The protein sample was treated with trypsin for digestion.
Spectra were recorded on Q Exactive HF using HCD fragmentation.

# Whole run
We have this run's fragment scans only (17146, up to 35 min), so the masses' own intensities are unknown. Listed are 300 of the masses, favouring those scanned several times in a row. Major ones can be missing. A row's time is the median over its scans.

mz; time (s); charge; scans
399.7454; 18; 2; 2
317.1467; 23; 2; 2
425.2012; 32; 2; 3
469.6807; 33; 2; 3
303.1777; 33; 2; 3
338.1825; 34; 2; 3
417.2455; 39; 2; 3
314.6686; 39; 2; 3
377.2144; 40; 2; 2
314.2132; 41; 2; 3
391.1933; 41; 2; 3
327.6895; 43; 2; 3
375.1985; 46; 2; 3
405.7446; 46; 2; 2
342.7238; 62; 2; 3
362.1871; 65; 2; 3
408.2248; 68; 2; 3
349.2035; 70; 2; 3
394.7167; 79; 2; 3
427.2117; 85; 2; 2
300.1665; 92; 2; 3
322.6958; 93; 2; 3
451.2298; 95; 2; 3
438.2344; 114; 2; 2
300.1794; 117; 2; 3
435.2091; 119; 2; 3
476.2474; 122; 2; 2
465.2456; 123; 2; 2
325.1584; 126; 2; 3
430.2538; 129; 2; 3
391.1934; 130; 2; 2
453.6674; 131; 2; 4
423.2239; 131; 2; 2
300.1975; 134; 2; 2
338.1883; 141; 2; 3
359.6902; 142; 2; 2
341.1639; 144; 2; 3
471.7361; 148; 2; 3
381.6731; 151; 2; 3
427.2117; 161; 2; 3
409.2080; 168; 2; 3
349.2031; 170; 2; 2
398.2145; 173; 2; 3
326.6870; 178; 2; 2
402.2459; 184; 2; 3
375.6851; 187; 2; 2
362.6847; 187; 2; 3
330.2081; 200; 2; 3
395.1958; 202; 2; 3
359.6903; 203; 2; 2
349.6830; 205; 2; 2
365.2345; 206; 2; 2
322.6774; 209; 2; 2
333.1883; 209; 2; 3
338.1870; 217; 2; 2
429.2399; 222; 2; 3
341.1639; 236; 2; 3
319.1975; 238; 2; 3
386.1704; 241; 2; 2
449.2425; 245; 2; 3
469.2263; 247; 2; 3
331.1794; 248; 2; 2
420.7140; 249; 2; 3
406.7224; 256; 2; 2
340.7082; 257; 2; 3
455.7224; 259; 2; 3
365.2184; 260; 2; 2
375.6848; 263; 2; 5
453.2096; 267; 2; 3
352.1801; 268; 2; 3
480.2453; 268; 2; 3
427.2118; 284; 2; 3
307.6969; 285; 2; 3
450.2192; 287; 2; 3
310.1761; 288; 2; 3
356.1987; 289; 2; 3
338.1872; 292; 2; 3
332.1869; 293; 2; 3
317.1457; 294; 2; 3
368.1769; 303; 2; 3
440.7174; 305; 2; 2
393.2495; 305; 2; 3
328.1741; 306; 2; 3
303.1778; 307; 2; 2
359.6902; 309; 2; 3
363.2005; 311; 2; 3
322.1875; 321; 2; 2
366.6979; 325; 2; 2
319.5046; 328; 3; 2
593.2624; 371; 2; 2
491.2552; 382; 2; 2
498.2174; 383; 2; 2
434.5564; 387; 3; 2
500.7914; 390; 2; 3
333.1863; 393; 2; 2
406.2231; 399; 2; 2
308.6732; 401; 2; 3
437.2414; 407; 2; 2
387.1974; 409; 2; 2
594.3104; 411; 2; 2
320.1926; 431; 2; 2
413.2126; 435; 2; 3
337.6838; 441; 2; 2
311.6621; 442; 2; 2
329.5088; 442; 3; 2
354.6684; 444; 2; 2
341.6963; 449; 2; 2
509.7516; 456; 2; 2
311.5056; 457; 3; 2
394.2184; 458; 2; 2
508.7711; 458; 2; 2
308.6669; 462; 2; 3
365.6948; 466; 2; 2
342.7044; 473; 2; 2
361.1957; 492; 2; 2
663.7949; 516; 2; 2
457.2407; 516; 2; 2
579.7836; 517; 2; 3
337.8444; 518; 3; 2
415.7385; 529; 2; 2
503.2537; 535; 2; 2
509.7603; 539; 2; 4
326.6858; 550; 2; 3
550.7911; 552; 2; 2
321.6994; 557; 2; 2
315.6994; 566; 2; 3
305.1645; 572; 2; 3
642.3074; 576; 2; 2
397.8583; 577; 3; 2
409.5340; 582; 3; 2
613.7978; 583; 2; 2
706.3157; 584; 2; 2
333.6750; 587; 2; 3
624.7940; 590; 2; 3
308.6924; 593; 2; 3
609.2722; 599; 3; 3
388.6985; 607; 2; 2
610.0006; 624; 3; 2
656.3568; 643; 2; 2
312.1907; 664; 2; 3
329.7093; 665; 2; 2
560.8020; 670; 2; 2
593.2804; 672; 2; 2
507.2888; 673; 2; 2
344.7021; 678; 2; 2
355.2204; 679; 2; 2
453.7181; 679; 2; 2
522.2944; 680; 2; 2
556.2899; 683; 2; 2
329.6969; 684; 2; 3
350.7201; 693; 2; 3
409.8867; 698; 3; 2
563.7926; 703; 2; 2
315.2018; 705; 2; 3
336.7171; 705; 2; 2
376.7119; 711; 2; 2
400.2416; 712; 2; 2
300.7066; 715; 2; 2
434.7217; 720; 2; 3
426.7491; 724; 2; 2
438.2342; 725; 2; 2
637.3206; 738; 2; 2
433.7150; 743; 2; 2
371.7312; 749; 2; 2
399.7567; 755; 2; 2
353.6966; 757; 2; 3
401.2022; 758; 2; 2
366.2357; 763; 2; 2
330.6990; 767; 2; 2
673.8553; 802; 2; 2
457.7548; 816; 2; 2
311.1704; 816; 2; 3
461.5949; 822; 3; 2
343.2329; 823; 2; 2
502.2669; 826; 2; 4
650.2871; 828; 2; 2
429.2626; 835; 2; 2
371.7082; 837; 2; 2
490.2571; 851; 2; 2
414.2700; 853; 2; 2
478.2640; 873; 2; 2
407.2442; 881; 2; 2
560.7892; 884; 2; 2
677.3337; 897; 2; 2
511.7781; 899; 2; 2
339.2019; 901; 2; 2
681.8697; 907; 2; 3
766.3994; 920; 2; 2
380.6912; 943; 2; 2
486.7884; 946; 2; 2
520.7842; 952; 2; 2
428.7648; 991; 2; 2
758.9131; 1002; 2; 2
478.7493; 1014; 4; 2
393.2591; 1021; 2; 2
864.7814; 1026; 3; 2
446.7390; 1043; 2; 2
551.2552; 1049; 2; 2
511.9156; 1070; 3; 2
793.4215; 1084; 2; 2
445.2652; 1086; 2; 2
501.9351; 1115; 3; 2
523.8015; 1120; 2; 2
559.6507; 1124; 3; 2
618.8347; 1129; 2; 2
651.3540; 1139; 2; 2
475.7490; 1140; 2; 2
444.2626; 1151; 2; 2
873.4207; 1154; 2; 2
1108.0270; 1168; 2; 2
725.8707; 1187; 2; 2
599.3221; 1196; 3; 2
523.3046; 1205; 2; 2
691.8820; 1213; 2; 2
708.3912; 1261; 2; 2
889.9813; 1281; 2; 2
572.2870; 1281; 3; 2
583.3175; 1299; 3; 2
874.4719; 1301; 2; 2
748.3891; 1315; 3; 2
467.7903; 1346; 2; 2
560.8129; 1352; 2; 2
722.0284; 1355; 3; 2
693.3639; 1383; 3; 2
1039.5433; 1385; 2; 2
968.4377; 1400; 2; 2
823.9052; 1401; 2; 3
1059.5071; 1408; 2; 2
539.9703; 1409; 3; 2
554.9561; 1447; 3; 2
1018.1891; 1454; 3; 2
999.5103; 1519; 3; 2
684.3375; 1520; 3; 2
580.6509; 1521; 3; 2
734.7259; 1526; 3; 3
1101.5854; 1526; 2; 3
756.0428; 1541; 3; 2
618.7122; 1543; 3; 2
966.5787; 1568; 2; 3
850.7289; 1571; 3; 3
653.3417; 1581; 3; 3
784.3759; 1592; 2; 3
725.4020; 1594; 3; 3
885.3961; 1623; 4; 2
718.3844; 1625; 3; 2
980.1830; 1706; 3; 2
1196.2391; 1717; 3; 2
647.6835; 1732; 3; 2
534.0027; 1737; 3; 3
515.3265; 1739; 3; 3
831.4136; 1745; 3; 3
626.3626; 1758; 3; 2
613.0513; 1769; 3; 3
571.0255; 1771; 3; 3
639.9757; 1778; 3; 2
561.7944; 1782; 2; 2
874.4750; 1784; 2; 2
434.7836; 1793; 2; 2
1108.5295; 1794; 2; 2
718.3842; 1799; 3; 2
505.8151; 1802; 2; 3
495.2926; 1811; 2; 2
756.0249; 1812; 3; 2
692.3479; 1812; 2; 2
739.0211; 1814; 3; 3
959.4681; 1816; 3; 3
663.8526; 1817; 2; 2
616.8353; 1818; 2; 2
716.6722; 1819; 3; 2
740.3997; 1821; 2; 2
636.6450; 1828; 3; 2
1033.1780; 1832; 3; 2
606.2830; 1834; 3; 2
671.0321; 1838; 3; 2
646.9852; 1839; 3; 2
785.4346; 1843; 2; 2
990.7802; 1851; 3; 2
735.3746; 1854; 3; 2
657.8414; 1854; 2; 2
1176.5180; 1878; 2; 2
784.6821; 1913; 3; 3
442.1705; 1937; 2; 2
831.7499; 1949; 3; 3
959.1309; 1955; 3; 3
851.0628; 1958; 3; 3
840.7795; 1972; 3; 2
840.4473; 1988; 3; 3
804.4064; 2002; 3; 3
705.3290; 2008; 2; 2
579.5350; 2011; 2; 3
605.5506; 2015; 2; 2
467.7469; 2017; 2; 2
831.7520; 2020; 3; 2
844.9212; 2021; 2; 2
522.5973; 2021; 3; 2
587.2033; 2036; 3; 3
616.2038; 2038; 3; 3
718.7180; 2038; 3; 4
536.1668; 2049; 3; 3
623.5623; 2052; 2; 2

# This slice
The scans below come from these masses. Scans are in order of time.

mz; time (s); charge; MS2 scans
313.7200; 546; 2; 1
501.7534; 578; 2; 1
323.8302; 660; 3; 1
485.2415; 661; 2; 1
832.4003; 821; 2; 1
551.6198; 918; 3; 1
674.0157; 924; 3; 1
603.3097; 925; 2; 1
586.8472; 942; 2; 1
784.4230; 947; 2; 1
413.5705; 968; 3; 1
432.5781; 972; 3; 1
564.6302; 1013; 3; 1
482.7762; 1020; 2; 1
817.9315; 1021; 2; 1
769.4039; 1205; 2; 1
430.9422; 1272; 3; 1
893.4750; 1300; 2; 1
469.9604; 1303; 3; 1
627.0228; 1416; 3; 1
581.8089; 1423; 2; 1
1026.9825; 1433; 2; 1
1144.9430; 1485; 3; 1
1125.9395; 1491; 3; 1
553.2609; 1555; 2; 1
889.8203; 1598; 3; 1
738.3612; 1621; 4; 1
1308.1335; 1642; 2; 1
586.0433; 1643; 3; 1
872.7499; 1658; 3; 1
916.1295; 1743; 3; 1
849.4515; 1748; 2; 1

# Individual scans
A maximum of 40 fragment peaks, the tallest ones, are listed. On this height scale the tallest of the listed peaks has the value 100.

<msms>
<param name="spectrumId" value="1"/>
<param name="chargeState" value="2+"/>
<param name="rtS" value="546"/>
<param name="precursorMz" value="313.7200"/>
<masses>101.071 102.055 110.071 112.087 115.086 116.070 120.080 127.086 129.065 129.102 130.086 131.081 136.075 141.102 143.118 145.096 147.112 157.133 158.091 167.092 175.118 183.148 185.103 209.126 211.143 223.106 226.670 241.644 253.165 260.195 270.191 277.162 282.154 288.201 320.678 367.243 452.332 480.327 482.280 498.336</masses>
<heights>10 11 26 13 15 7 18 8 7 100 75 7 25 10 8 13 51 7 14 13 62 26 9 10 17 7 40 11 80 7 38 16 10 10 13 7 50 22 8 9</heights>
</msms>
Peak annotations: none
Likeliest peptide: unassigned

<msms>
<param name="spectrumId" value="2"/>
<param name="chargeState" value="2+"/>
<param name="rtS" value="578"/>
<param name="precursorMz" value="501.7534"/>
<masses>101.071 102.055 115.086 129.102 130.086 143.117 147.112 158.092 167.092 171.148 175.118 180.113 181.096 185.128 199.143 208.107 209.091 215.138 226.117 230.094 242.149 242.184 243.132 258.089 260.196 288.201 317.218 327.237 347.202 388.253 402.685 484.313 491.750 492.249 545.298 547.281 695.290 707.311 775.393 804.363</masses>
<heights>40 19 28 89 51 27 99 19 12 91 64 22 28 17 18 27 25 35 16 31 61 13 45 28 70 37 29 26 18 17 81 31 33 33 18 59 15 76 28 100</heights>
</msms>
Peak annotations: [(804.363, "y7"), (171.148, "a2"), (402.685, "y7++"), (707.311, "y6"), (175.118, "y1"), (547.281, "y5"), (102.055, "imm. E"), (158.092, "y1-NH3"), (347.202, "y3"), (199.143, "b2")]
Likeliest peptide: VVPC(cam)AEATR
Certainty: 99%

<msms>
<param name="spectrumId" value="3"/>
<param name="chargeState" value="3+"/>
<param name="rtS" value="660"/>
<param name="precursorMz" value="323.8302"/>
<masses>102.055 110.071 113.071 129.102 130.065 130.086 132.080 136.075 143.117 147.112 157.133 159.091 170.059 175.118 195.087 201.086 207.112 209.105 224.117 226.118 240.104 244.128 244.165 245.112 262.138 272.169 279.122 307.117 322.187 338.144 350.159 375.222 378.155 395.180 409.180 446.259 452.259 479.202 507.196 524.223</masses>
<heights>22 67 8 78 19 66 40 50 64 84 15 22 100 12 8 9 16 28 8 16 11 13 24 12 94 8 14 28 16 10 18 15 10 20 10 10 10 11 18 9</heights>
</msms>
Peak annotations: [(262.138, "y2"), (147.112, "y1"), (129.102, "y1-H2O"), (110.071, "imm. H"), (130.086, "y1-NH3"), (159.091, "imm. W"), (102.055, "imm. E"), (395.180, "b3"), (375.222, "y3"), (244.128, "y2-H2O"), (245.112, "y2-NH3"), (446.259, "y4"), (409.180, "HAEA internal"), (338.144, "HAE internal"), (524.223, "b4")]
Likeliest peptide: WHAEAIDK
Certainty: 99%

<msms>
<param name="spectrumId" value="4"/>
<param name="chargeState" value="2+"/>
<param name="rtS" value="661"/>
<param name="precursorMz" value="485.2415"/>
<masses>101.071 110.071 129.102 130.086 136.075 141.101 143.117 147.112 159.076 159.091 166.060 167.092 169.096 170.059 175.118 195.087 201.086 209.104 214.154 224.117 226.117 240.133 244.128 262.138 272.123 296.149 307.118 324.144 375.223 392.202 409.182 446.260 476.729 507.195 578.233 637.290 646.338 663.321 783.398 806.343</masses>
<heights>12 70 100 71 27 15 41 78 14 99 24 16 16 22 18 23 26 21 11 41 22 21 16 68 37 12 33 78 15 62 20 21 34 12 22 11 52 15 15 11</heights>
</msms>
Same neutral mass as scan 3, in a different charge state and at about the same time. The peaks in common include that scan's y1, y2, y3 and y4.
Peak annotations: [(129.102, "y1-H2O"), (159.091, "imm. W"), (324.144, "b2"), (147.112, "y1"), (130.086, "y1-NH3"), (110.071, "imm. H"), (262.138, "y2"), (392.202, "y7++"), (646.338, "y6"), (272.123, "AEA internal"), (476.729, "p-NH3++"), (201.086, "AE internal"), (209.104, "HA internal"), (446.260, "y4"), (409.182, "HAEA internal"), (244.128, "y2-H2O"), (375.223, "y3"), (783.398, "y7"), (296.149, "a2")]
Likeliest peptide: WHAEAIDK
Certainty: 99%

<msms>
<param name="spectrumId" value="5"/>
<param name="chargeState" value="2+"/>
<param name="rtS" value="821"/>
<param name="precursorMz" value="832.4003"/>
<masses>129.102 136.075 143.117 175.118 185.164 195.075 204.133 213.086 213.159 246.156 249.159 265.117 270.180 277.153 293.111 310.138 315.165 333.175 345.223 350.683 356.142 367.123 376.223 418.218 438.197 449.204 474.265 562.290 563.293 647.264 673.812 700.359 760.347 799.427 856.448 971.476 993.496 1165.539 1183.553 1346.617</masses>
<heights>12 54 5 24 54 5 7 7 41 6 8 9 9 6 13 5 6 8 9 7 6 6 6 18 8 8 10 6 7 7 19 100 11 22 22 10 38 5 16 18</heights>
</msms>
Peak annotations: [(700.359, "y6"), (185.164, "a2"), (136.075, "imm. Y"), (213.159, "b2"), (175.118, "y1"), (856.448, "y8"), (799.427, "y7"), (971.476, "y9"), (474.265, "y4"), (345.223, "y3"), (249.159, "LY-CO internal"), (356.142, "PEE internal"), (562.290, "b4"), (376.223, "b3"), (246.156, "y2"), (277.153, "LY internal")]
Likeliest peptide: VLYE(cam)MDGVPEEVAR
Certainty: 60%
Other candidates: (cam)-VLYEMDGVPEEVAR (10%); other (30%)
The doubt is over which residue is modified.

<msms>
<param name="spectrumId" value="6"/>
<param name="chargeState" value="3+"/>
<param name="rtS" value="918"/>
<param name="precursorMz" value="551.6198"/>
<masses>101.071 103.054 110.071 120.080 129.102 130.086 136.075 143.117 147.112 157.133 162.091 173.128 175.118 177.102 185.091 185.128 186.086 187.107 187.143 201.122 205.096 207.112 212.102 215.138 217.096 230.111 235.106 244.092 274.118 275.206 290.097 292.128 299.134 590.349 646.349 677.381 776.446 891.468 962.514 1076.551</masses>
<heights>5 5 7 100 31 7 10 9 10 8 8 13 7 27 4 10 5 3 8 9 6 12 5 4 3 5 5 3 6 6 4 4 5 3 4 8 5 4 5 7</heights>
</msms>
Peak annotations: [(120.080, "imm. F"), (129.102, "y1-H2O"), (207.112, "a2"), (147.112, "y1"), (187.143, "TI-CO internal"), (677.381, "y6"), (130.086, "y1-NH3"), (1076.551, "y10"), (274.118, "b3-H2O"), (275.206, "y2"), (186.086, "NA internal"), (235.106, "b2"), (776.446, "y7"), (230.111, "GAT internal"), (962.514, "y9"), (212.102, "GAT-H2O internal"), (891.468, "y8"), (292.128, "b3"), (215.138, "TI internal"), (290.097, "SSD internal"), (187.107, "VS internal"), (590.349, "y5"), (217.096, "b2-H2O")]
Likeliest peptide: FSGATINADVSSDLKK
Certainty: 99%

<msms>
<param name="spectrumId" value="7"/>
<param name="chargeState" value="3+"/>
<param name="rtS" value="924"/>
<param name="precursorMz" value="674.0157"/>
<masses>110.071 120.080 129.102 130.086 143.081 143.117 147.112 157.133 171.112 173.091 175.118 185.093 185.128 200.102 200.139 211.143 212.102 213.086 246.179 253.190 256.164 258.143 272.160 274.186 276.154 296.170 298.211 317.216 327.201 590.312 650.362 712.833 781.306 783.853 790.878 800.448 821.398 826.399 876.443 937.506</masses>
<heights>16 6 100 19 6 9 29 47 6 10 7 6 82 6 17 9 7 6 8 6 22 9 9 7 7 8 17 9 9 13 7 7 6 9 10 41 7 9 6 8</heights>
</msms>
Peak annotations: [(129.102, "y1-H2O"), (185.128, "b2"), (157.133, "a2"), (800.448, "y8"), (147.112, "y1"), (256.164, "ALA internal"), (130.086, "y1-NH3"), (298.211, "b3"), (110.071, "imm. H"), (590.312, "y6"), (790.878, "y15++"), (143.117, "IG-CO internal"), (826.399, "y16++"), (317.216, "y3"), (272.160, "IGT internal"), (327.201, "ALAA internal"), (258.143, "y5-H2O++"), (211.143, "PI internal"), (246.179, "y2"), (937.506, "y9"), (712.833, "y13++"), (200.102, "AAG internal"), (171.112, "IG internal"), (143.081, "AA internal")]
Likeliest peptide: LALAAGVDDEQHPIGTDAVK
Certainty: 99%

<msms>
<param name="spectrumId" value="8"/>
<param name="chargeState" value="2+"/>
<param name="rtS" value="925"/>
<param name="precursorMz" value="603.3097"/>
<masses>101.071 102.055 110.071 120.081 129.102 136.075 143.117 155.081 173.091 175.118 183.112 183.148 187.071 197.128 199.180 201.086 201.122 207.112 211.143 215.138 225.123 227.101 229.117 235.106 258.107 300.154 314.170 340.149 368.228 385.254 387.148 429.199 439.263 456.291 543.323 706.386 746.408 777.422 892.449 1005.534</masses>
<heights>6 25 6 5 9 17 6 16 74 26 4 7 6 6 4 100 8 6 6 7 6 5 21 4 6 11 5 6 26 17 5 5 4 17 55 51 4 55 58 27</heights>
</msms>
Peak annotations: [(201.086, "b2"), (173.091, "a2"), (892.449, "y8"), (777.422, "y7"), (543.323, "y5"), (706.386, "y6"), (1005.534, "y9"), (368.228, "y3-NH3"), (175.118, "y1"), (102.055, "imm. E"), (229.117, "LD internal"), (385.254, "y3"), (456.291, "y4"), (136.075, "imm. Y"), (300.154, "LDA internal"), (201.122, "LD-CO internal"), (183.148, "PI-CO internal"), (207.112, "AY-CO internal"), (187.071, "DA internal"), (211.143, "PI internal"), (314.170, "b3"), (429.199, "b4"), (235.106, "AY internal"), (439.263, "y4-NH3")]
Likeliest peptide: AELDAYSAPIR
Certainty: 99%

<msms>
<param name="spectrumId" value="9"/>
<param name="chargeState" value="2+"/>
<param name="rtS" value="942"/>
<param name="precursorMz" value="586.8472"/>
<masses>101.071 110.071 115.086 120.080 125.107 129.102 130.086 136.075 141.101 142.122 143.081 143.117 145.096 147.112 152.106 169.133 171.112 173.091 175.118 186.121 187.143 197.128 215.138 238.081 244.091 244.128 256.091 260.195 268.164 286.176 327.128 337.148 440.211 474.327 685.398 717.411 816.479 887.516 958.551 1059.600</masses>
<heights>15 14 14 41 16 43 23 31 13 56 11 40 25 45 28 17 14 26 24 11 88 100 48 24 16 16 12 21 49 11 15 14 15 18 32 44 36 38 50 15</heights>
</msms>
Peak annotations: [(197.128, "b2-H2O"), (187.143, "a2"), (958.551, "y9"), (268.164, "b3-H2O"), (215.138, "b2"), (147.112, "y1"), (717.411, "y6"), (129.102, "y1-H2O"), (143.117, "AV-CO internal"), (887.516, "y8"), (816.479, "y7"), (173.091, "TA internal"), (145.096, "TA-CO internal"), (130.086, "y1-NH3"), (260.195, "y2"), (474.327, "y4"), (244.128, "TAA internal"), (244.091, "NE internal"), (1059.600, "y10"), (171.112, "AV internal"), (115.086, "AA-CO internal"), (286.176, "b3"), (143.081, "AA internal")]
Likeliest peptide: LTAAVNETLIK
Certainty: 99%

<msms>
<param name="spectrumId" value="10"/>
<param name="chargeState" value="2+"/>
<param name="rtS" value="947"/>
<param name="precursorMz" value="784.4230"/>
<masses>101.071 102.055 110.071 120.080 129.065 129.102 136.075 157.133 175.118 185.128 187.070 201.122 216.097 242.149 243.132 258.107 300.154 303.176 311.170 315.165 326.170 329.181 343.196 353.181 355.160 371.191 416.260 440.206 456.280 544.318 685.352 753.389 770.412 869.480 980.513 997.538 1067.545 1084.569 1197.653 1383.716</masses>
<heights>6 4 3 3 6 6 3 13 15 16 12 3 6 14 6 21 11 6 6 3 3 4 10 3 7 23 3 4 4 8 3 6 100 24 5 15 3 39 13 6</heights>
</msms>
Peak annotations: [(770.412, "y6"), (1084.569, "y9"), (869.480, "y7"), (371.191, "b4"), (258.107, "EQ internal"), (185.128, "b2"), (175.118, "y1"), (997.538, "y8"), (242.149, "b3"), (1197.653, "y10"), (157.133, "a2"), (187.070, "GE internal"), (300.154, "GEL internal"), (343.196, "a4"), (544.318, "y4"), (355.160, "PEQ internal"), (303.176, "y2"), (753.389, "y6-NH3"), (216.097, "SQ internal"), (1383.716, "y12"), (101.071, "imm. Q"), (129.065, "AG internal"), (243.132, "EL internal"), (311.170, "LSQ-H2O internal"), (980.513, "y8-NH3"), (329.181, "LSQ internal"), (102.055, "imm. E"), (201.122, "LS internal"), (315.165, "SQV internal"), (1067.545, "y9-NH3"), (416.260, "y3"), (353.181, "b4-H2O"), (326.170, "VPE internal")]
Likeliest peptide: IAGELSQVPEQIQR
Certainty: 99%

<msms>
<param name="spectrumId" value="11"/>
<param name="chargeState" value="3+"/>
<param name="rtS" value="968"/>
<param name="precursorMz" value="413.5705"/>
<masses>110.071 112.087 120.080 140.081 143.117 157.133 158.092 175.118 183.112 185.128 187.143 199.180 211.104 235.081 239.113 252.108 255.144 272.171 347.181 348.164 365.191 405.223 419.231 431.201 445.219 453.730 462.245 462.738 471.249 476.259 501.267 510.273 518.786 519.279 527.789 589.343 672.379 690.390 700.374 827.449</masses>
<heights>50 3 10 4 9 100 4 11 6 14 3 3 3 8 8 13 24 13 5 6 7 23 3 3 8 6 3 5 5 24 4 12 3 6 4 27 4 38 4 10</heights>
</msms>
Peak annotations: [(157.133, "a2"), (110.071, "imm. H"), (690.390, "y6"), (589.343, "y5"), (476.259, "y4"), (255.144, "y2-NH3"), (405.223, "y7-H2O++"), (185.128, "b2"), (252.108, "NH internal"), (272.171, "y2"), (175.118, "y1"), (827.449, "y7"), (120.080, "imm. F"), (239.113, "HT internal"), (365.191, "LNH internal"), (519.279, "y9-NH3++"), (471.249, "y8++"), (462.738, "y8-NH3++"), (527.789, "y9++"), (158.092, "y1-NH3"), (672.379, "y6-H2O"), (112.087, "imm. R-NH3"), (462.245, "y8-H2O++"), (518.786, "y9-H2O++")]
Likeliest peptide: AILNHTLGFPR
Certainty: 99%

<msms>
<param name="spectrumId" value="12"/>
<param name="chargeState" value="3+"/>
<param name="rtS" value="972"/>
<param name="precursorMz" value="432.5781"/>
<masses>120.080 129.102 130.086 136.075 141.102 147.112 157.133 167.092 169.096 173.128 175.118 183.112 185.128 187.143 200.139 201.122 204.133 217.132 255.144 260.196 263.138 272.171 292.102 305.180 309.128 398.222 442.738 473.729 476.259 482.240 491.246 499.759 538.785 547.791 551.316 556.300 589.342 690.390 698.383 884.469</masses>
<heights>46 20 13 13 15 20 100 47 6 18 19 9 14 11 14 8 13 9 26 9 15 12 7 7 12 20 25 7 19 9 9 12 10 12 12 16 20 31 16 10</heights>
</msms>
Compared with scan 11, this peptide measures about 57.02 Da heavier. Recurring here: scan 11's b2, y1, y2, y4, y5 and y6. Shifted by that mass, divided by the ion's charge: that scan's y7 to 884.469, y8++ to 499.759, y9++ to 556.300.
Peak annotations: [(157.133, "a2"), (120.080, "imm. F"), (690.390, "y6"), (255.144, "y2-NH3"), (442.738, "y7++"), (589.342, "y5"), (476.259, "y4"), (175.118, "y1"), (556.300, "y9++"), (185.128, "b2"), (499.759, "y8++"), (272.171, "y2"), (309.128, "NH(cam) internal"), (547.791, "y9-NH3++"), (884.469, "y7"), (491.246, "y8-NH3++")]
Likeliest peptide: AILNH(cam)TLGFPR
Certainty: 90%

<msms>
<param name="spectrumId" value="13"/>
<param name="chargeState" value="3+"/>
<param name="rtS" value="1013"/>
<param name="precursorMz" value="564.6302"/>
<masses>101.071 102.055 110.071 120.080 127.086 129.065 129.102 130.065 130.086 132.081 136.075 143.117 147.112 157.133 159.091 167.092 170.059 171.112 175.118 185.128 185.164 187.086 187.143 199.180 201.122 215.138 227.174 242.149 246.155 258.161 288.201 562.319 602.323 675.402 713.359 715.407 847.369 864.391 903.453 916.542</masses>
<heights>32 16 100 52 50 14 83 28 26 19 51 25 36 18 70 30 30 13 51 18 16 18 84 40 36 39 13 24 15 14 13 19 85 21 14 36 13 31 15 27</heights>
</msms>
Peak annotations: [(110.071, "imm. H"), (602.323, "y5"), (175.118, "y1"), (715.407, "y6"), (101.071, "imm. Q"), (864.391, "b8"), (102.055, "imm. E"), (288.201, "y2"), (847.369, "b8-NH3")]
Likeliest peptide: (cam)-NNAAHGIEIIGEQLR
Certainty: 30%
Other candidates: NNAAH(cam)GIEIIGEQLR (10%); other (60%)
The doubt is over which residue is modified.

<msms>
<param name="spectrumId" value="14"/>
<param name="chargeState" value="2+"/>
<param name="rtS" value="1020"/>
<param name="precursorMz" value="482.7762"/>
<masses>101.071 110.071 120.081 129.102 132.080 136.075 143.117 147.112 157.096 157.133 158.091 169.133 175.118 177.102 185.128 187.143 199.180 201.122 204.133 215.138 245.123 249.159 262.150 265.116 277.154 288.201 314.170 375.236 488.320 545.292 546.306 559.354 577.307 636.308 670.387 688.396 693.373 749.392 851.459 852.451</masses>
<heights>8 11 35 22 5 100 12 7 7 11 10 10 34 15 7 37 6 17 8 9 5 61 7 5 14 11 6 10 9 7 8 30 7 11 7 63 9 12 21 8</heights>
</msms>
Peak annotations: [(136.075, "imm. Y"), (688.396, "y6"), (249.159, "a2"), (175.118, "y1"), (559.354, "y5"), (851.459, "y7"), (201.122, "LS internal"), (277.154, "b2"), (157.133, "AL-CO internal"), (158.091, "y1-NH3"), (375.236, "y3"), (488.320, "y4"), (262.150, "y2"), (185.128, "AL internal"), (670.387, "y6-H2O"), (314.170, "EAL internal"), (245.123, "y2-NH3")]
Likeliest peptide: LYEALLSR
Certainty: 99%

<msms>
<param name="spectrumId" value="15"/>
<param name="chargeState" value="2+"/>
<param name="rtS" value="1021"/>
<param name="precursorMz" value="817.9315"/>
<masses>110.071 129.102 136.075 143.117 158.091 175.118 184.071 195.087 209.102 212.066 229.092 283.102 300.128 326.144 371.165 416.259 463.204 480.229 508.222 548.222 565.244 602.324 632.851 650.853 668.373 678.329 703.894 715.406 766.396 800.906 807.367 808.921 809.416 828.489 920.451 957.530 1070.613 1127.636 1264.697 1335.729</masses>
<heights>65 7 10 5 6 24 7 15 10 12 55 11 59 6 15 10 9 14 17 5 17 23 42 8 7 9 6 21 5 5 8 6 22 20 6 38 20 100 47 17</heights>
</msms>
Peak annotations: [(1127.636, "y10"), (110.071, "imm. H"), (300.128, "b3"), (229.092, "b2"), (1264.697, "y11"), (632.851, "y11++"), (957.530, "y8"), (175.118, "y1"), (602.324, "y5"), (809.416, "p-NH3++"), (715.406, "y6"), (828.489, "y7"), (1070.613, "y9"), (565.244, "b6"), (508.222, "b5"), (1335.729, "y12"), (195.087, "HG internal"), (371.165, "b4"), (480.229, "a5"), (212.066, "b2-NH3"), (283.102, "b3-NH3"), (416.259, "y3"), (209.102, "AH internal"), (678.329, "b7"), (807.367, "b8"), (668.373, "y12++"), (703.894, "y13++"), (808.921, "p-H2O++"), (158.091, "y1-NH3"), (920.451, "b9"), (548.222, "b6-NH3")]
Likeliest peptide: NNAAHGIEIIGEQLR
Certainty: 99%

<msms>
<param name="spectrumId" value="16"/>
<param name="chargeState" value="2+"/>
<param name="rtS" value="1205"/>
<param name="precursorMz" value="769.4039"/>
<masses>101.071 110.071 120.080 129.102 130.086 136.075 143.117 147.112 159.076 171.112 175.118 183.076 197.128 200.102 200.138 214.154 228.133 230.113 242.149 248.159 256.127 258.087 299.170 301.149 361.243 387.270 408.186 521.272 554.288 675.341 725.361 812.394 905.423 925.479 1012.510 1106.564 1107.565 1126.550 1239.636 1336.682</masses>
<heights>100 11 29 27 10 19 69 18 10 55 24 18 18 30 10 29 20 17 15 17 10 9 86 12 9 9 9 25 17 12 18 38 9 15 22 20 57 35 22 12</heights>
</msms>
Peak annotations: [(101.071, "imm. Q"), (299.170, "b3"), (143.117, "a2"), (171.112, "b2"), (812.394, "y7"), (1126.550, "y10"), (120.080, "imm. F"), (214.154, "QI-CO internal"), (129.102, "y1-H2O"), (521.272, "y4"), (1012.510, "y9"), (1239.636, "y11"), (228.133, "VQ internal"), (725.361, "y6"), (147.112, "y1"), (248.159, "y2"), (925.479, "y8"), (242.149, "QI internal"), (675.341, "y12-H2O++"), (130.086, "y1-NH3"), (200.138, "VQ-CO internal"), (361.243, "y3")]
Likeliest peptide: AVQINSLSGFC(cam)LTK
Certainty: 99%

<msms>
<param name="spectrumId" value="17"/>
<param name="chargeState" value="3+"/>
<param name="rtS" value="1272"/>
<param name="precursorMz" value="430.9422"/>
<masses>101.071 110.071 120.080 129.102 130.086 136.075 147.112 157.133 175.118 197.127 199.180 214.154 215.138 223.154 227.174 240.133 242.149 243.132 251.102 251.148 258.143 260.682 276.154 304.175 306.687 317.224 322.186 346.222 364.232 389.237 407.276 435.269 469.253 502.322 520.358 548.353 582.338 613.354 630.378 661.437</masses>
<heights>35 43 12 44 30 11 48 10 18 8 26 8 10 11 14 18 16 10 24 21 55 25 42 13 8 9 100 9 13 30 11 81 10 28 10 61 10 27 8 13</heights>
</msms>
Peak annotations: [(322.186, "b3"), (435.269, "b4"), (548.353, "b5"), (258.143, "y2-H2O"), (147.112, "y1"), (129.102, "y1-H2O"), (110.071, "imm. H"), (276.154, "y2"), (101.071, "imm. Q"), (389.237, "y3"), (130.086, "y1-NH3"), (502.322, "y4"), (613.354, "y5-NH3"), (199.180, "IL-CO internal"), (251.148, "IH internal"), (242.149, "IQ internal"), (227.174, "IL internal"), (304.175, "b3-H2O"), (364.232, "IHI internal"), (661.437, "b6"), (223.154, "IH-CO internal"), (407.276, "a4"), (243.132, "IE internal"), (520.358, "a5"), (215.138, "IE-CO internal"), (157.133, "a2"), (630.378, "y5"), (214.154, "IQ-CO internal"), (306.687, "y5-H2O++")]
Likeliest peptide: AIHILIQLIEK
Certainty: 99%

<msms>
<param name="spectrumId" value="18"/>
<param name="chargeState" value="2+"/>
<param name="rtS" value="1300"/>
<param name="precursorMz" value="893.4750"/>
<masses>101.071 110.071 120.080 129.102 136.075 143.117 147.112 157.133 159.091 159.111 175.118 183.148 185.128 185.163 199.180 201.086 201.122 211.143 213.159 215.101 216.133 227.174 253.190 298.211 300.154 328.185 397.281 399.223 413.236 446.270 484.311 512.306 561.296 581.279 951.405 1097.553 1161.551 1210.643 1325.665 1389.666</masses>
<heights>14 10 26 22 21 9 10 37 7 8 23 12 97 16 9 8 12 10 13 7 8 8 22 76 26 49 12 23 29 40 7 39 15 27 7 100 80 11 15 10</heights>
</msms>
Peak annotations: [(1097.553, "y10-CH4SO"), (185.128, "b2"), (1161.551, "y10"), (298.211, "b3"), (328.185, "IVD internal"), (446.270, "y4"), (512.306, "b5"), (157.133, "a2"), (581.279, "y10++"), (175.118, "y1"), (185.163, "IV-CO internal"), (561.296, "y5"), (1325.665, "y12-CH4SO"), (101.071, "imm. Q"), (213.159, "IV internal"), (397.281, "b4"), (183.148, "IP-CO internal"), (1210.643, "y11-CH4SO"), (1389.666, "y12"), (211.143, "IP internal"), (199.180, "LI-CO internal"), (227.174, "LI internal"), (484.311, "a5"), (215.101, "VD internal")]
Likeliest peptide: ALIVDIPLQM(ox)DDGTIR
Certainty: 99%

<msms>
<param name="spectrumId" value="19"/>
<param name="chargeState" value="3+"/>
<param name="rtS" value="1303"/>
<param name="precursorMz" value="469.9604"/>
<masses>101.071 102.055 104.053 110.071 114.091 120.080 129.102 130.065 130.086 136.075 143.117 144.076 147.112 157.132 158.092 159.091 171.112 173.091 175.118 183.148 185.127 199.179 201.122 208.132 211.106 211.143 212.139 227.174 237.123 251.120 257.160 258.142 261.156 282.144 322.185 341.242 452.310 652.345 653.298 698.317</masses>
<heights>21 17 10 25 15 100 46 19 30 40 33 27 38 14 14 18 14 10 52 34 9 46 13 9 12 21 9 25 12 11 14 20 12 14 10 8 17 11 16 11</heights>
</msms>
Peak annotations: [(120.080, "imm. F"), (129.102, "y1-H2O"), (199.179, "a2"), (147.112, "y1"), (130.086, "y1-NH3"), (110.071, "imm. H"), (227.174, "b2"), (101.071, "imm. Q")]
Likeliest peptide: LLPLLSHQLFVK
Certainty: 60%
Other candidates: other (40%)

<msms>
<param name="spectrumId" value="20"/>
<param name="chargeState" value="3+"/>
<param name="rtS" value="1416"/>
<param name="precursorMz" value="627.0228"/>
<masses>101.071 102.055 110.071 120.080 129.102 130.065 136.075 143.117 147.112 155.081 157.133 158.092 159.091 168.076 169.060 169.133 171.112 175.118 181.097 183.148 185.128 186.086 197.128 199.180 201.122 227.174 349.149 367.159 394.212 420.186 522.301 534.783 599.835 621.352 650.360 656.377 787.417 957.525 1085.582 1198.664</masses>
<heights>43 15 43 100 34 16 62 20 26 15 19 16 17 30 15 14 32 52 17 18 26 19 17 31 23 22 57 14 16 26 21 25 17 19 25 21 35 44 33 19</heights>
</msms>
Peak annotations: [(120.080, "imm. F"), (175.118, "y1"), (957.525, "y8"), (110.071, "imm. H"), (101.071, "a1"), (787.417, "y6"), (1085.582, "y9"), (171.112, "GL internal"), (199.180, "LL-CO internal"), (168.076, "b2-H2O"), (185.128, "AL internal"), (534.783, "y9-NH3++"), (650.360, "y5"), (201.122, "SL internal"), (227.174, "LL internal"), (656.377, "y11++"), (522.301, "y4"), (143.117, "GL-CO internal"), (186.086, "b2"), (157.133, "AL-CO internal"), (1198.664, "y10"), (599.835, "y10++"), (394.212, "y6++"), (158.092, "a2"), (169.060, "b2-NH3"), (155.081, "GP internal"), (367.159, "b4-NH3")]
Likeliest peptide: QGPTALLIQGLHQSLFR
Certainty: 99%

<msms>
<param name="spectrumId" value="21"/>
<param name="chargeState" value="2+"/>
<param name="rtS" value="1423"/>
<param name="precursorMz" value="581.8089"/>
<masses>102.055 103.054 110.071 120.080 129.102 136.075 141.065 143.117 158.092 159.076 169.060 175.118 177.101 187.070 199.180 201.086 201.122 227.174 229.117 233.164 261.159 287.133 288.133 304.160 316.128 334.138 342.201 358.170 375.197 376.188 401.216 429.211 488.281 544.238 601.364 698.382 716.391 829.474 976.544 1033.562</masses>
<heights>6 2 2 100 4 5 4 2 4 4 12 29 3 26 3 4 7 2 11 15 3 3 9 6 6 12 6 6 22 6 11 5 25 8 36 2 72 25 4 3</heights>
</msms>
Peak annotations: [(120.080, "imm. F"), (716.391, "y6"), (601.364, "y5"), (175.118, "y1"), (187.070, "b2"), (829.474, "y7"), (488.281, "y4"), (375.197, "y3"), (233.164, "FI-CO internal"), (334.138, "b3"), (169.060, "b2-H2O"), (229.117, "ID internal"), (544.238, "b5-H2O"), (201.122, "ID-CO internal"), (304.160, "y2"), (316.128, "b3-H2O"), (102.055, "a1"), (342.201, "IDL internal"), (358.170, "y3-NH3"), (429.211, "b4-H2O"), (158.092, "y1-NH3"), (201.086, "AE internal"), (159.076, "a2"), (976.544, "y8"), (287.133, "y2-NH3"), (199.180, "LL-CO internal"), (1033.562, "y9"), (261.159, "FI internal"), (227.174, "LL internal"), (698.382, "y6-H2O")]
Likeliest peptide: EGFIDLLAER
Certainty: 99%

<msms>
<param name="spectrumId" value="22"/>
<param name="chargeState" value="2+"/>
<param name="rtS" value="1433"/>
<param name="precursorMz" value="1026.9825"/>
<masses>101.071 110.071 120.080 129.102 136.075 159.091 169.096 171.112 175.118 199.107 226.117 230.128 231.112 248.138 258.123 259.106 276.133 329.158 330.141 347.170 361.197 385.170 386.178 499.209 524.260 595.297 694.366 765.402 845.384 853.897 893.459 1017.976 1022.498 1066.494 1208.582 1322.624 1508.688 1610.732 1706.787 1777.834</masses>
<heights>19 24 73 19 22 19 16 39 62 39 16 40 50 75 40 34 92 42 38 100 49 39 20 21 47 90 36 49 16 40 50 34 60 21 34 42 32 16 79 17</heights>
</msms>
Peak annotations: [(347.170, "b3"), (276.133, "b2"), (595.297, "y4"), (1706.787, "y14"), (248.138, "a2"), (120.080, "imm. F"), (175.118, "y1"), (1022.498, "y8"), (893.459, "y7"), (361.197, "y2"), (765.402, "y6"), (524.260, "y3"), (329.158, "b3-H2O"), (1322.624, "y10"), (853.897, "y14++"), (258.123, "b2-H2O"), (199.107, "PT internal"), (385.170, "PTGE internal"), (171.112, "AV internal"), (330.141, "b3-NH3"), (694.366, "y5"), (259.106, "b2-NH3"), (1017.976, "p-H2O++"), (1208.582, "y9"), (1508.688, "y12"), (136.075, "imm. Y"), (159.091, "imm. W"), (101.071, "a1"), (1777.834, "y15"), (845.384, "b8"), (169.096, "AP internal")]
Likeliest peptide: QFAPTGENWEQAVAYWR
Certainty: 99%

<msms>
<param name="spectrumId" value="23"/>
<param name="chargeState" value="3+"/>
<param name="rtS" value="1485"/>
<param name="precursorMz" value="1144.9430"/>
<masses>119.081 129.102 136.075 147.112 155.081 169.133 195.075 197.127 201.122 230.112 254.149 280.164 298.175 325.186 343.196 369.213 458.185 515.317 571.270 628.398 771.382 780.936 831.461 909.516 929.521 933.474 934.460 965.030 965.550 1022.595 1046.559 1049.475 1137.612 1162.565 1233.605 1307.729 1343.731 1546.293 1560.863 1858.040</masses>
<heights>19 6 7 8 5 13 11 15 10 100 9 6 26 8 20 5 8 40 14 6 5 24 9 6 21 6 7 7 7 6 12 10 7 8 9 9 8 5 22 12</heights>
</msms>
Peak annotations: [(230.112, "b2"), (515.317, "y5"), (298.175, "LPS internal"), (780.936, "y15++"), (1560.863, "y15"), (929.521, "y18++"), (343.196, "b3"), (197.127, "PV internal"), (571.270, "PSGSEL internal"), (169.133, "PV-CO internal"), (1858.040, "y18"), (201.122, "y4-NH3++"), (831.461, "y16++"), (1307.729, "y12"), (254.149, "PGV internal"), (458.185, "PSGSE internal"), (325.186, "b3-H2O"), (147.112, "y1"), (1137.612, "y10"), (136.075, "imm. Y"), (965.030, "y19++"), (1022.595, "y9"), (129.102, "y1-H2O"), (628.398, "y6"), (280.164, "LPS-H2O internal"), (909.516, "y8"), (155.081, "PG internal"), (369.213, "APVT internal")]
Likeliest peptide: TQLPSGSELSLYDIAPVTPGVAVDLSH(cam)IPTAVK
Certainty: 40%
Other candidates: other (60%)

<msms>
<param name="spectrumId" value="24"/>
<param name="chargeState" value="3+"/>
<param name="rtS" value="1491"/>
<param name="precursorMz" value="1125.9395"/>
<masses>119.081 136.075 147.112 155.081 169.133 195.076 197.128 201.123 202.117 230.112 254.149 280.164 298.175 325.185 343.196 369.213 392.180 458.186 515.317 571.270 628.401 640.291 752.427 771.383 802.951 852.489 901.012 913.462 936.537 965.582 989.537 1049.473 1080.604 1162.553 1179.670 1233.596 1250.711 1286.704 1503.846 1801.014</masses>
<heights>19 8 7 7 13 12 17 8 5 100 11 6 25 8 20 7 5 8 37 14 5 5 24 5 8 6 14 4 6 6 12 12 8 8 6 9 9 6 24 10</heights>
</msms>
Peak annotations: [(230.112, "b2"), (515.317, "y5"), (298.175, "LPS internal"), (1503.846, "y15"), (752.427, "y15++"), (343.196, "b3"), (197.128, "PV internal"), (901.012, "y18++"), (571.270, "PSGSEL internal"), (169.133, "PV-CO internal"), (254.149, "PGV internal"), (1801.014, "y18"), (1250.711, "y12"), (1080.604, "y10"), (325.185, "b3-H2O"), (201.123, "y4-NH3++"), (458.186, "PSGSE internal"), (802.951, "y16++"), (136.075, "imm. Y"), (369.213, "APVT internal"), (147.112, "y1"), (155.081, "PG internal"), (280.164, "LPS-H2O internal"), (936.537, "y19++"), (1179.670, "y11"), (965.582, "y9"), (852.489, "y8"), (392.180, "LYD internal"), (628.401, "y6"), (202.117, "a2"), (913.462, "b9")]
Likeliest peptide: TQLPSGSELSLYDIAPVTPGVAVDLSHIPTAVK
Certainty: 90%

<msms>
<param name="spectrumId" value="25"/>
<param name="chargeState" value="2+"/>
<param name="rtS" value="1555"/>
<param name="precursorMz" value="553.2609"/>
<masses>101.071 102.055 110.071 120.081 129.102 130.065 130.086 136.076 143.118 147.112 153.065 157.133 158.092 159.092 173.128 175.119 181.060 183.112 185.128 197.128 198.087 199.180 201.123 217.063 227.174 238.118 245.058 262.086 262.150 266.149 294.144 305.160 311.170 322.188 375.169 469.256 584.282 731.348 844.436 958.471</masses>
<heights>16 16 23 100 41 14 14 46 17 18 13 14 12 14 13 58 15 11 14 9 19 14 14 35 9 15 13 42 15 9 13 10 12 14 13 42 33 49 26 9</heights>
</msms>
Peak annotations: [(120.081, "imm. F"), (175.119, "y1"), (731.348, "y5"), (469.256, "y3"), (262.086, "b2"), (584.282, "y4"), (844.436, "y6"), (198.087, "b2-CH4SO"), (322.188, "y2"), (375.169, "b3"), (245.058, "b2-NH3"), (311.170, "b3-CH4SO"), (158.092, "y1-NH3"), (305.160, "y2-NH3"), (958.471, "y7")]
Likeliest peptide: M(ox)NLFDFFR
Certainty: 99%

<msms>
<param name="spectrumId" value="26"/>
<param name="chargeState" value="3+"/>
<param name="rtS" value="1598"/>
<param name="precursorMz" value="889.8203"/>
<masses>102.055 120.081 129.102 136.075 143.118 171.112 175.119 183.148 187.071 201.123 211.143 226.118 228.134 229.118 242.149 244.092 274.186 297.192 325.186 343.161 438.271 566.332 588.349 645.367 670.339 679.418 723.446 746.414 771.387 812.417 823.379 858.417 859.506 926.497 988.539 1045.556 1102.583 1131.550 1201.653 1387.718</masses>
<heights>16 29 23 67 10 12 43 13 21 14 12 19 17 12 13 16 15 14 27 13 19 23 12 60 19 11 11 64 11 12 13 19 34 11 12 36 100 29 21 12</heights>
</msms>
Peak annotations: [(1102.583, "y11"), (746.414, "y7"), (645.367, "y6"), (175.119, "y1"), (1045.556, "y10"), (859.506, "y8"), (325.186, "PAGV internal"), (566.332, "b7"), (1201.653, "y12"), (187.071, "GE internal"), (438.271, "PAGVL internal"), (226.118, "PAG internal"), (228.134, "AGV internal"), (102.055, "imm. E"), (244.092, "GGE internal"), (274.186, "y2"), (201.123, "LS internal"), (183.148, "IP-CO internal"), (242.149, "b3"), (343.161, "GEVG internal"), (229.118, "EV internal"), (171.112, "GI internal"), (988.539, "y9"), (588.349, "y5"), (211.143, "IP internal"), (1387.718, "y14"), (679.418, "b8"), (143.118, "GI-CO internal")]
Likeliest peptide: AGIPAGVLSVVTGSAGEVGGELTGNSLVR
Certainty: 90%

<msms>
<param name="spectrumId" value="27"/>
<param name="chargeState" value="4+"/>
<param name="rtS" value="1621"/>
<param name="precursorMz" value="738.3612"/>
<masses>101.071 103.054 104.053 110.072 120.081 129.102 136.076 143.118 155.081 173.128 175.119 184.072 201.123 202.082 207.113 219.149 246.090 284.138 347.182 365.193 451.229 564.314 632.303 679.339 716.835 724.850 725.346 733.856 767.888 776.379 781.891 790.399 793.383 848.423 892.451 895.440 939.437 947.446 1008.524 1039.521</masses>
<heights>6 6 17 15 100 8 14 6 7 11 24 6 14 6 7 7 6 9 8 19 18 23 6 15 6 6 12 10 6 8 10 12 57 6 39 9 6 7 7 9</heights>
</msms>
Peak annotations: [(120.081, "imm. F"), (793.383, "y6"), (892.451, "y7"), (175.119, "y1"), (564.314, "y4"), (365.193, "b3"), (451.229, "y3"), (104.053, "imm. M"), (110.072, "imm. H"), (679.339, "y5"), (201.123, "IS internal"), (790.399, "b15++"), (725.346, "b14-NH3++"), (173.128, "IS-CO internal"), (781.891, "b15-NH3++"), (733.856, "b14++"), (1039.521, "y8"), (347.182, "b3-H2O"), (947.446, "b18-H2O++"), (101.071, "a1"), (202.082, "NS internal"), (184.072, "NS-H2O internal"), (724.850, "b14-H2O++"), (848.423, "b8"), (246.090, "MN internal")]
Likeliest peptide: QVHPDTGISSK(cam)AMGIMNSFVNDIFER
Certainty: 30%
Other candidates: other (70%)

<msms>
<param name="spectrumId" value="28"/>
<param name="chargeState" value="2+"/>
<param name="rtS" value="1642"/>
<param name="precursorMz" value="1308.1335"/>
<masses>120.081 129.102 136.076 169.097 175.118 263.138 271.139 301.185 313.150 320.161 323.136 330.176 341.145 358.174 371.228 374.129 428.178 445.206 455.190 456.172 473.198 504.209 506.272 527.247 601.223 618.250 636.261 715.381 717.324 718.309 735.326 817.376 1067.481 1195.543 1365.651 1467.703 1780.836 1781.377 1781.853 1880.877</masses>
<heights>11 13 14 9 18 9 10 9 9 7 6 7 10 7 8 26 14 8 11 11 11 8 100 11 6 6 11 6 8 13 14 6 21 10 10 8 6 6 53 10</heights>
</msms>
Peak annotations: [(506.272, "y4"), (1781.853, "y16"), (374.129, "b4"), (1067.481, "y8"), (175.118, "y1"), (136.076, "imm. Y"), (735.326, "b7"), (718.309, "b7-NH3"), (473.198, "b5"), (456.172, "b5-NH3"), (455.190, "b5-H2O"), (120.081, "imm. F"), (636.261, "b6"), (1365.651, "y12"), (1195.543, "y10"), (271.139, "NGV internal"), (263.138, "VY internal"), (169.097, "PA internal"), (717.324, "b7-H2O"), (320.161, "GVY internal"), (817.376, "b8-NH3"), (618.250, "b6-H2O")]
Likeliest peptide: DSNGVYVVPAFTGLGAPYWDPYAR
Certainty: 90%

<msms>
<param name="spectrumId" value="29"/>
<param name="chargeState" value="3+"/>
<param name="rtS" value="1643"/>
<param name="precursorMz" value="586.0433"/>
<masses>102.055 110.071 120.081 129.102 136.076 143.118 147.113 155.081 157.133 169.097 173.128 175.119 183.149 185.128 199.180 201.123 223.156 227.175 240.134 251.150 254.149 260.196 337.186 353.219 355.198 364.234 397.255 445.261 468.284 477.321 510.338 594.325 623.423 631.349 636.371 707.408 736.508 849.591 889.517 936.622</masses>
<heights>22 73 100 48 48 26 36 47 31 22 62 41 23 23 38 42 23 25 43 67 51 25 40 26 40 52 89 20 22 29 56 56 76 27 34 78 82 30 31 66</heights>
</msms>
Peak annotations: [(397.255, "y3"), (736.508, "y6"), (707.408, "b8"), (623.423, "y5"), (110.071, "imm. H"), (251.150, "IH internal"), (936.622, "y8"), (173.128, "VT-CO internal"), (510.338, "y4"), (364.234, "LIH internal"), (254.149, "PGV internal"), (129.102, "y1-H2O"), (155.081, "PG internal"), (240.134, "PAA internal"), (201.123, "VT internal"), (355.198, "PGVT internal"), (199.180, "LL-CO internal"), (147.113, "y1"), (636.371, "b7"), (157.133, "AI-CO internal"), (889.517, "b10-H2O"), (849.591, "y7"), (477.321, "LLIH internal"), (353.219, "PAAI internal"), (260.196, "y2"), (227.175, "LL internal"), (185.128, "AI internal"), (223.156, "IH-CO internal"), (183.149, "a2"), (468.284, "b5"), (169.097, "PA internal")]
Likeliest peptide: IPGVTPAAISLLLIHLK
Certainty: 90%

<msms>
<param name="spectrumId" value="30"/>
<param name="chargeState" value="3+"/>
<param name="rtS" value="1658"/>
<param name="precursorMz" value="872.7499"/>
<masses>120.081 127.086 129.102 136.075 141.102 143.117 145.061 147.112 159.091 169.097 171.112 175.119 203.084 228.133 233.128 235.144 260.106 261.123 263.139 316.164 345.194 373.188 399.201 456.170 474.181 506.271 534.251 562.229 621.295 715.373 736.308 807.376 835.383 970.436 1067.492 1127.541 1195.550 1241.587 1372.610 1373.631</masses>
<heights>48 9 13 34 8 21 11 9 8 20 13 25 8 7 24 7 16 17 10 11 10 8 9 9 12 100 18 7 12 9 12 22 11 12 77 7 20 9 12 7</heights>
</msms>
Against scan 28, this peptide measures about 0.98 Da heavier. Recurring here: scan 28's y1, y4, y8 and y10. Moved by the same mass: that scan's b5 to 474.181, b7 to 736.308.
Peak annotations: [(506.271, "y4"), (1067.492, "y8"), (120.081, "imm. F"), (136.075, "imm. Y"), (175.119, "y1"), (233.128, "PY-CO internal"), (807.376, "y6"), (143.117, "GL-CO internal"), (1195.550, "y10"), (169.097, "PA internal"), (534.251, "y8++"), (261.123, "PY internal"), (171.112, "GL internal"), (474.181, "b5"), (970.436, "y7"), (736.308, "b7"), (621.295, "y5"), (835.383, "b8"), (316.164, "PAF internal"), (263.139, "VY internal"), (456.170, "b5-H2O"), (141.102, "PA-CO internal"), (159.091, "imm. W"), (228.133, "GLG internal"), (562.229, "PYWD internal"), (235.144, "VY-CO internal")]
Likeliest peptide: DSN(deam)GVYVVPAFTGLGAPYWDPYAR
Certainty: 85%
Other candidates: other (15%)

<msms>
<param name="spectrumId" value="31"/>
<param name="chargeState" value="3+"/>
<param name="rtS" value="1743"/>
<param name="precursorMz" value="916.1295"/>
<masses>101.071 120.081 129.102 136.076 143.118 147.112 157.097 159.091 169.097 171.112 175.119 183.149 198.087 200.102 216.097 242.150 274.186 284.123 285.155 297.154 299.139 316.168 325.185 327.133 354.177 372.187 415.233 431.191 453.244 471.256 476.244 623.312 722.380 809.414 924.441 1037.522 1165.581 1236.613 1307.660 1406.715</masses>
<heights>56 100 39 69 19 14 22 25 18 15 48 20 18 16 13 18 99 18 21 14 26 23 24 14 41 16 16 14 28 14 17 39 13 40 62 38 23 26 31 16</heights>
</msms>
Peak annotations: [(120.081, "imm. F"), (274.186, "y2"), (136.076, "imm. Y"), (924.441, "y8"), (101.071, "imm. Q"), (175.119, "y1"), (354.177, "b4-H2O"), (809.414, "y7"), (129.102, "a2"), (623.312, "y5"), (1037.522, "y9"), (1307.660, "y12"), (453.244, "b5-H2O"), (299.139, "YY-CO internal"), (1236.613, "y11"), (1165.581, "y10"), (157.097, "b2"), (285.155, "b3"), (143.118, "VA-CO internal"), (284.123, "DPA internal"), (198.087, "QS-H2O internal"), (242.150, "QL internal"), (169.097, "PA internal"), (476.244, "y4"), (372.187, "b4"), (415.233, "PAFV internal"), (1406.715, "y13"), (200.102, "AQ internal"), (171.112, "VA internal"), (471.256, "b5"), (327.133, "YY internal"), (431.191, "DPAF internal"), (722.380, "y6"), (216.097, "QS internal")]
Likeliest peptide: GVQSVYYIDPAFVAAQLDSVFSDVR
Certainty: 99%

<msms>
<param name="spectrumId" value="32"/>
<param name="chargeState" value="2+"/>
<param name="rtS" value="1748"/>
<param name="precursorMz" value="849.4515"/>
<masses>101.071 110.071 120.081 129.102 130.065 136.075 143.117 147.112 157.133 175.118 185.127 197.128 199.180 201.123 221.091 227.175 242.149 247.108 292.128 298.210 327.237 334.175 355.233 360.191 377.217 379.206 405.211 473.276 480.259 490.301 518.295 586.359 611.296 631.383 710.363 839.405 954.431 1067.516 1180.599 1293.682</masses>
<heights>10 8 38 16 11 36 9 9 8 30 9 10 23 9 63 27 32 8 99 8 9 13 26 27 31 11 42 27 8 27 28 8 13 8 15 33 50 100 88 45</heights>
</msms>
Peak annotations: [(1067.516, "y9"), (292.128, "b3"), (1180.599, "y10"), (221.091, "b2"), (954.431, "y8"), (1293.682, "y11"), (405.211, "b4"), (120.081, "imm. F"), (136.075, "imm. Y"), (839.405, "y7"), (242.149, "GAL internal"), (377.217, "a4"), (175.118, "y1"), (518.295, "b5"), (227.175, "LL internal"), (490.301, "a5"), (355.233, "GALL internal"), (199.180, "LL-CO internal"), (710.363, "y6"), (611.296, "y5"), (379.206, "y3"), (185.127, "AL internal"), (298.210, "ALL internal"), (157.133, "AL-CO internal"), (480.259, "y4"), (631.383, "b6")]
Likeliest peptide: YGALLIIDEVMTGFR
Certainty: 99%

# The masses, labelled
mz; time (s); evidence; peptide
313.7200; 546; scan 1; unknown
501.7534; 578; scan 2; VVPC(cam)AEATR
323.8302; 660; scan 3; WHAEAIDK
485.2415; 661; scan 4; WHAEAIDK
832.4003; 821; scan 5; VLYE(cam)MDGVPEEVAR (uncertain)
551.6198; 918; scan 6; FSGATINADVSSDLKK
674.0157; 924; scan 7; LALAAGVDDEQHPIGTDAVK
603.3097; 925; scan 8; AELDAYSAPIR
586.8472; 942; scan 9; LTAAVNETLIK
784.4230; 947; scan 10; IAGELSQVPEQIQR
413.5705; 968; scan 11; AILNHTLGFPR
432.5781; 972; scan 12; AILNH(cam)TLGFPR
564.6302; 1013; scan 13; (cam)-NNAAHGIEIIGEQLR (only a guess)
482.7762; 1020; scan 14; LYEALLSR
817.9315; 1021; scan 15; NNAAHGIEIIGEQLR
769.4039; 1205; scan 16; AVQINSLSGFC(cam)LTK
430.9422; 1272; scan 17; AIHILIQLIEK
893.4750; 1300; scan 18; ALIVDIPLQM(ox)DDGTIR
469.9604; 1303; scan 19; LLPLLSHQLFVK (uncertain)
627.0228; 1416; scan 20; QGPTALLIQGLHQSLFR
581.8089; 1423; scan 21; EGFIDLLAER
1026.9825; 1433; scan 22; QFAPTGENWEQAVAYWR
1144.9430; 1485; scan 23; TQLPSGSELSLYDIAPVTPGVAVDLSH(cam)IPTAVK (only a guess)
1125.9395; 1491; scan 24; TQLPSGSELSLYDIAPVTPGVAVDLSHIPTAVK
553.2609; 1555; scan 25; M(ox)NLFDFFR
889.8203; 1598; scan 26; AGIPAGVLSVVTGSAGEVGGELTGNSLVR
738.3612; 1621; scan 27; QVHPDTGISSK(cam)AMGIMNSFVNDIFER (only a guess)
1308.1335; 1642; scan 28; DSNGVYVVPAFTGLGAPYWDPYAR
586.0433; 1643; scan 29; IPGVTPAAISLLLIHLK
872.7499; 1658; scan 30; DSN(deam)GVYVVPAFTGLGAPYWDPYAR
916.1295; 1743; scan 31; GVQSVYYIDPAFVAAQLDSVFSDVR
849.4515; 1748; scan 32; YGALLIIDEVMTGFR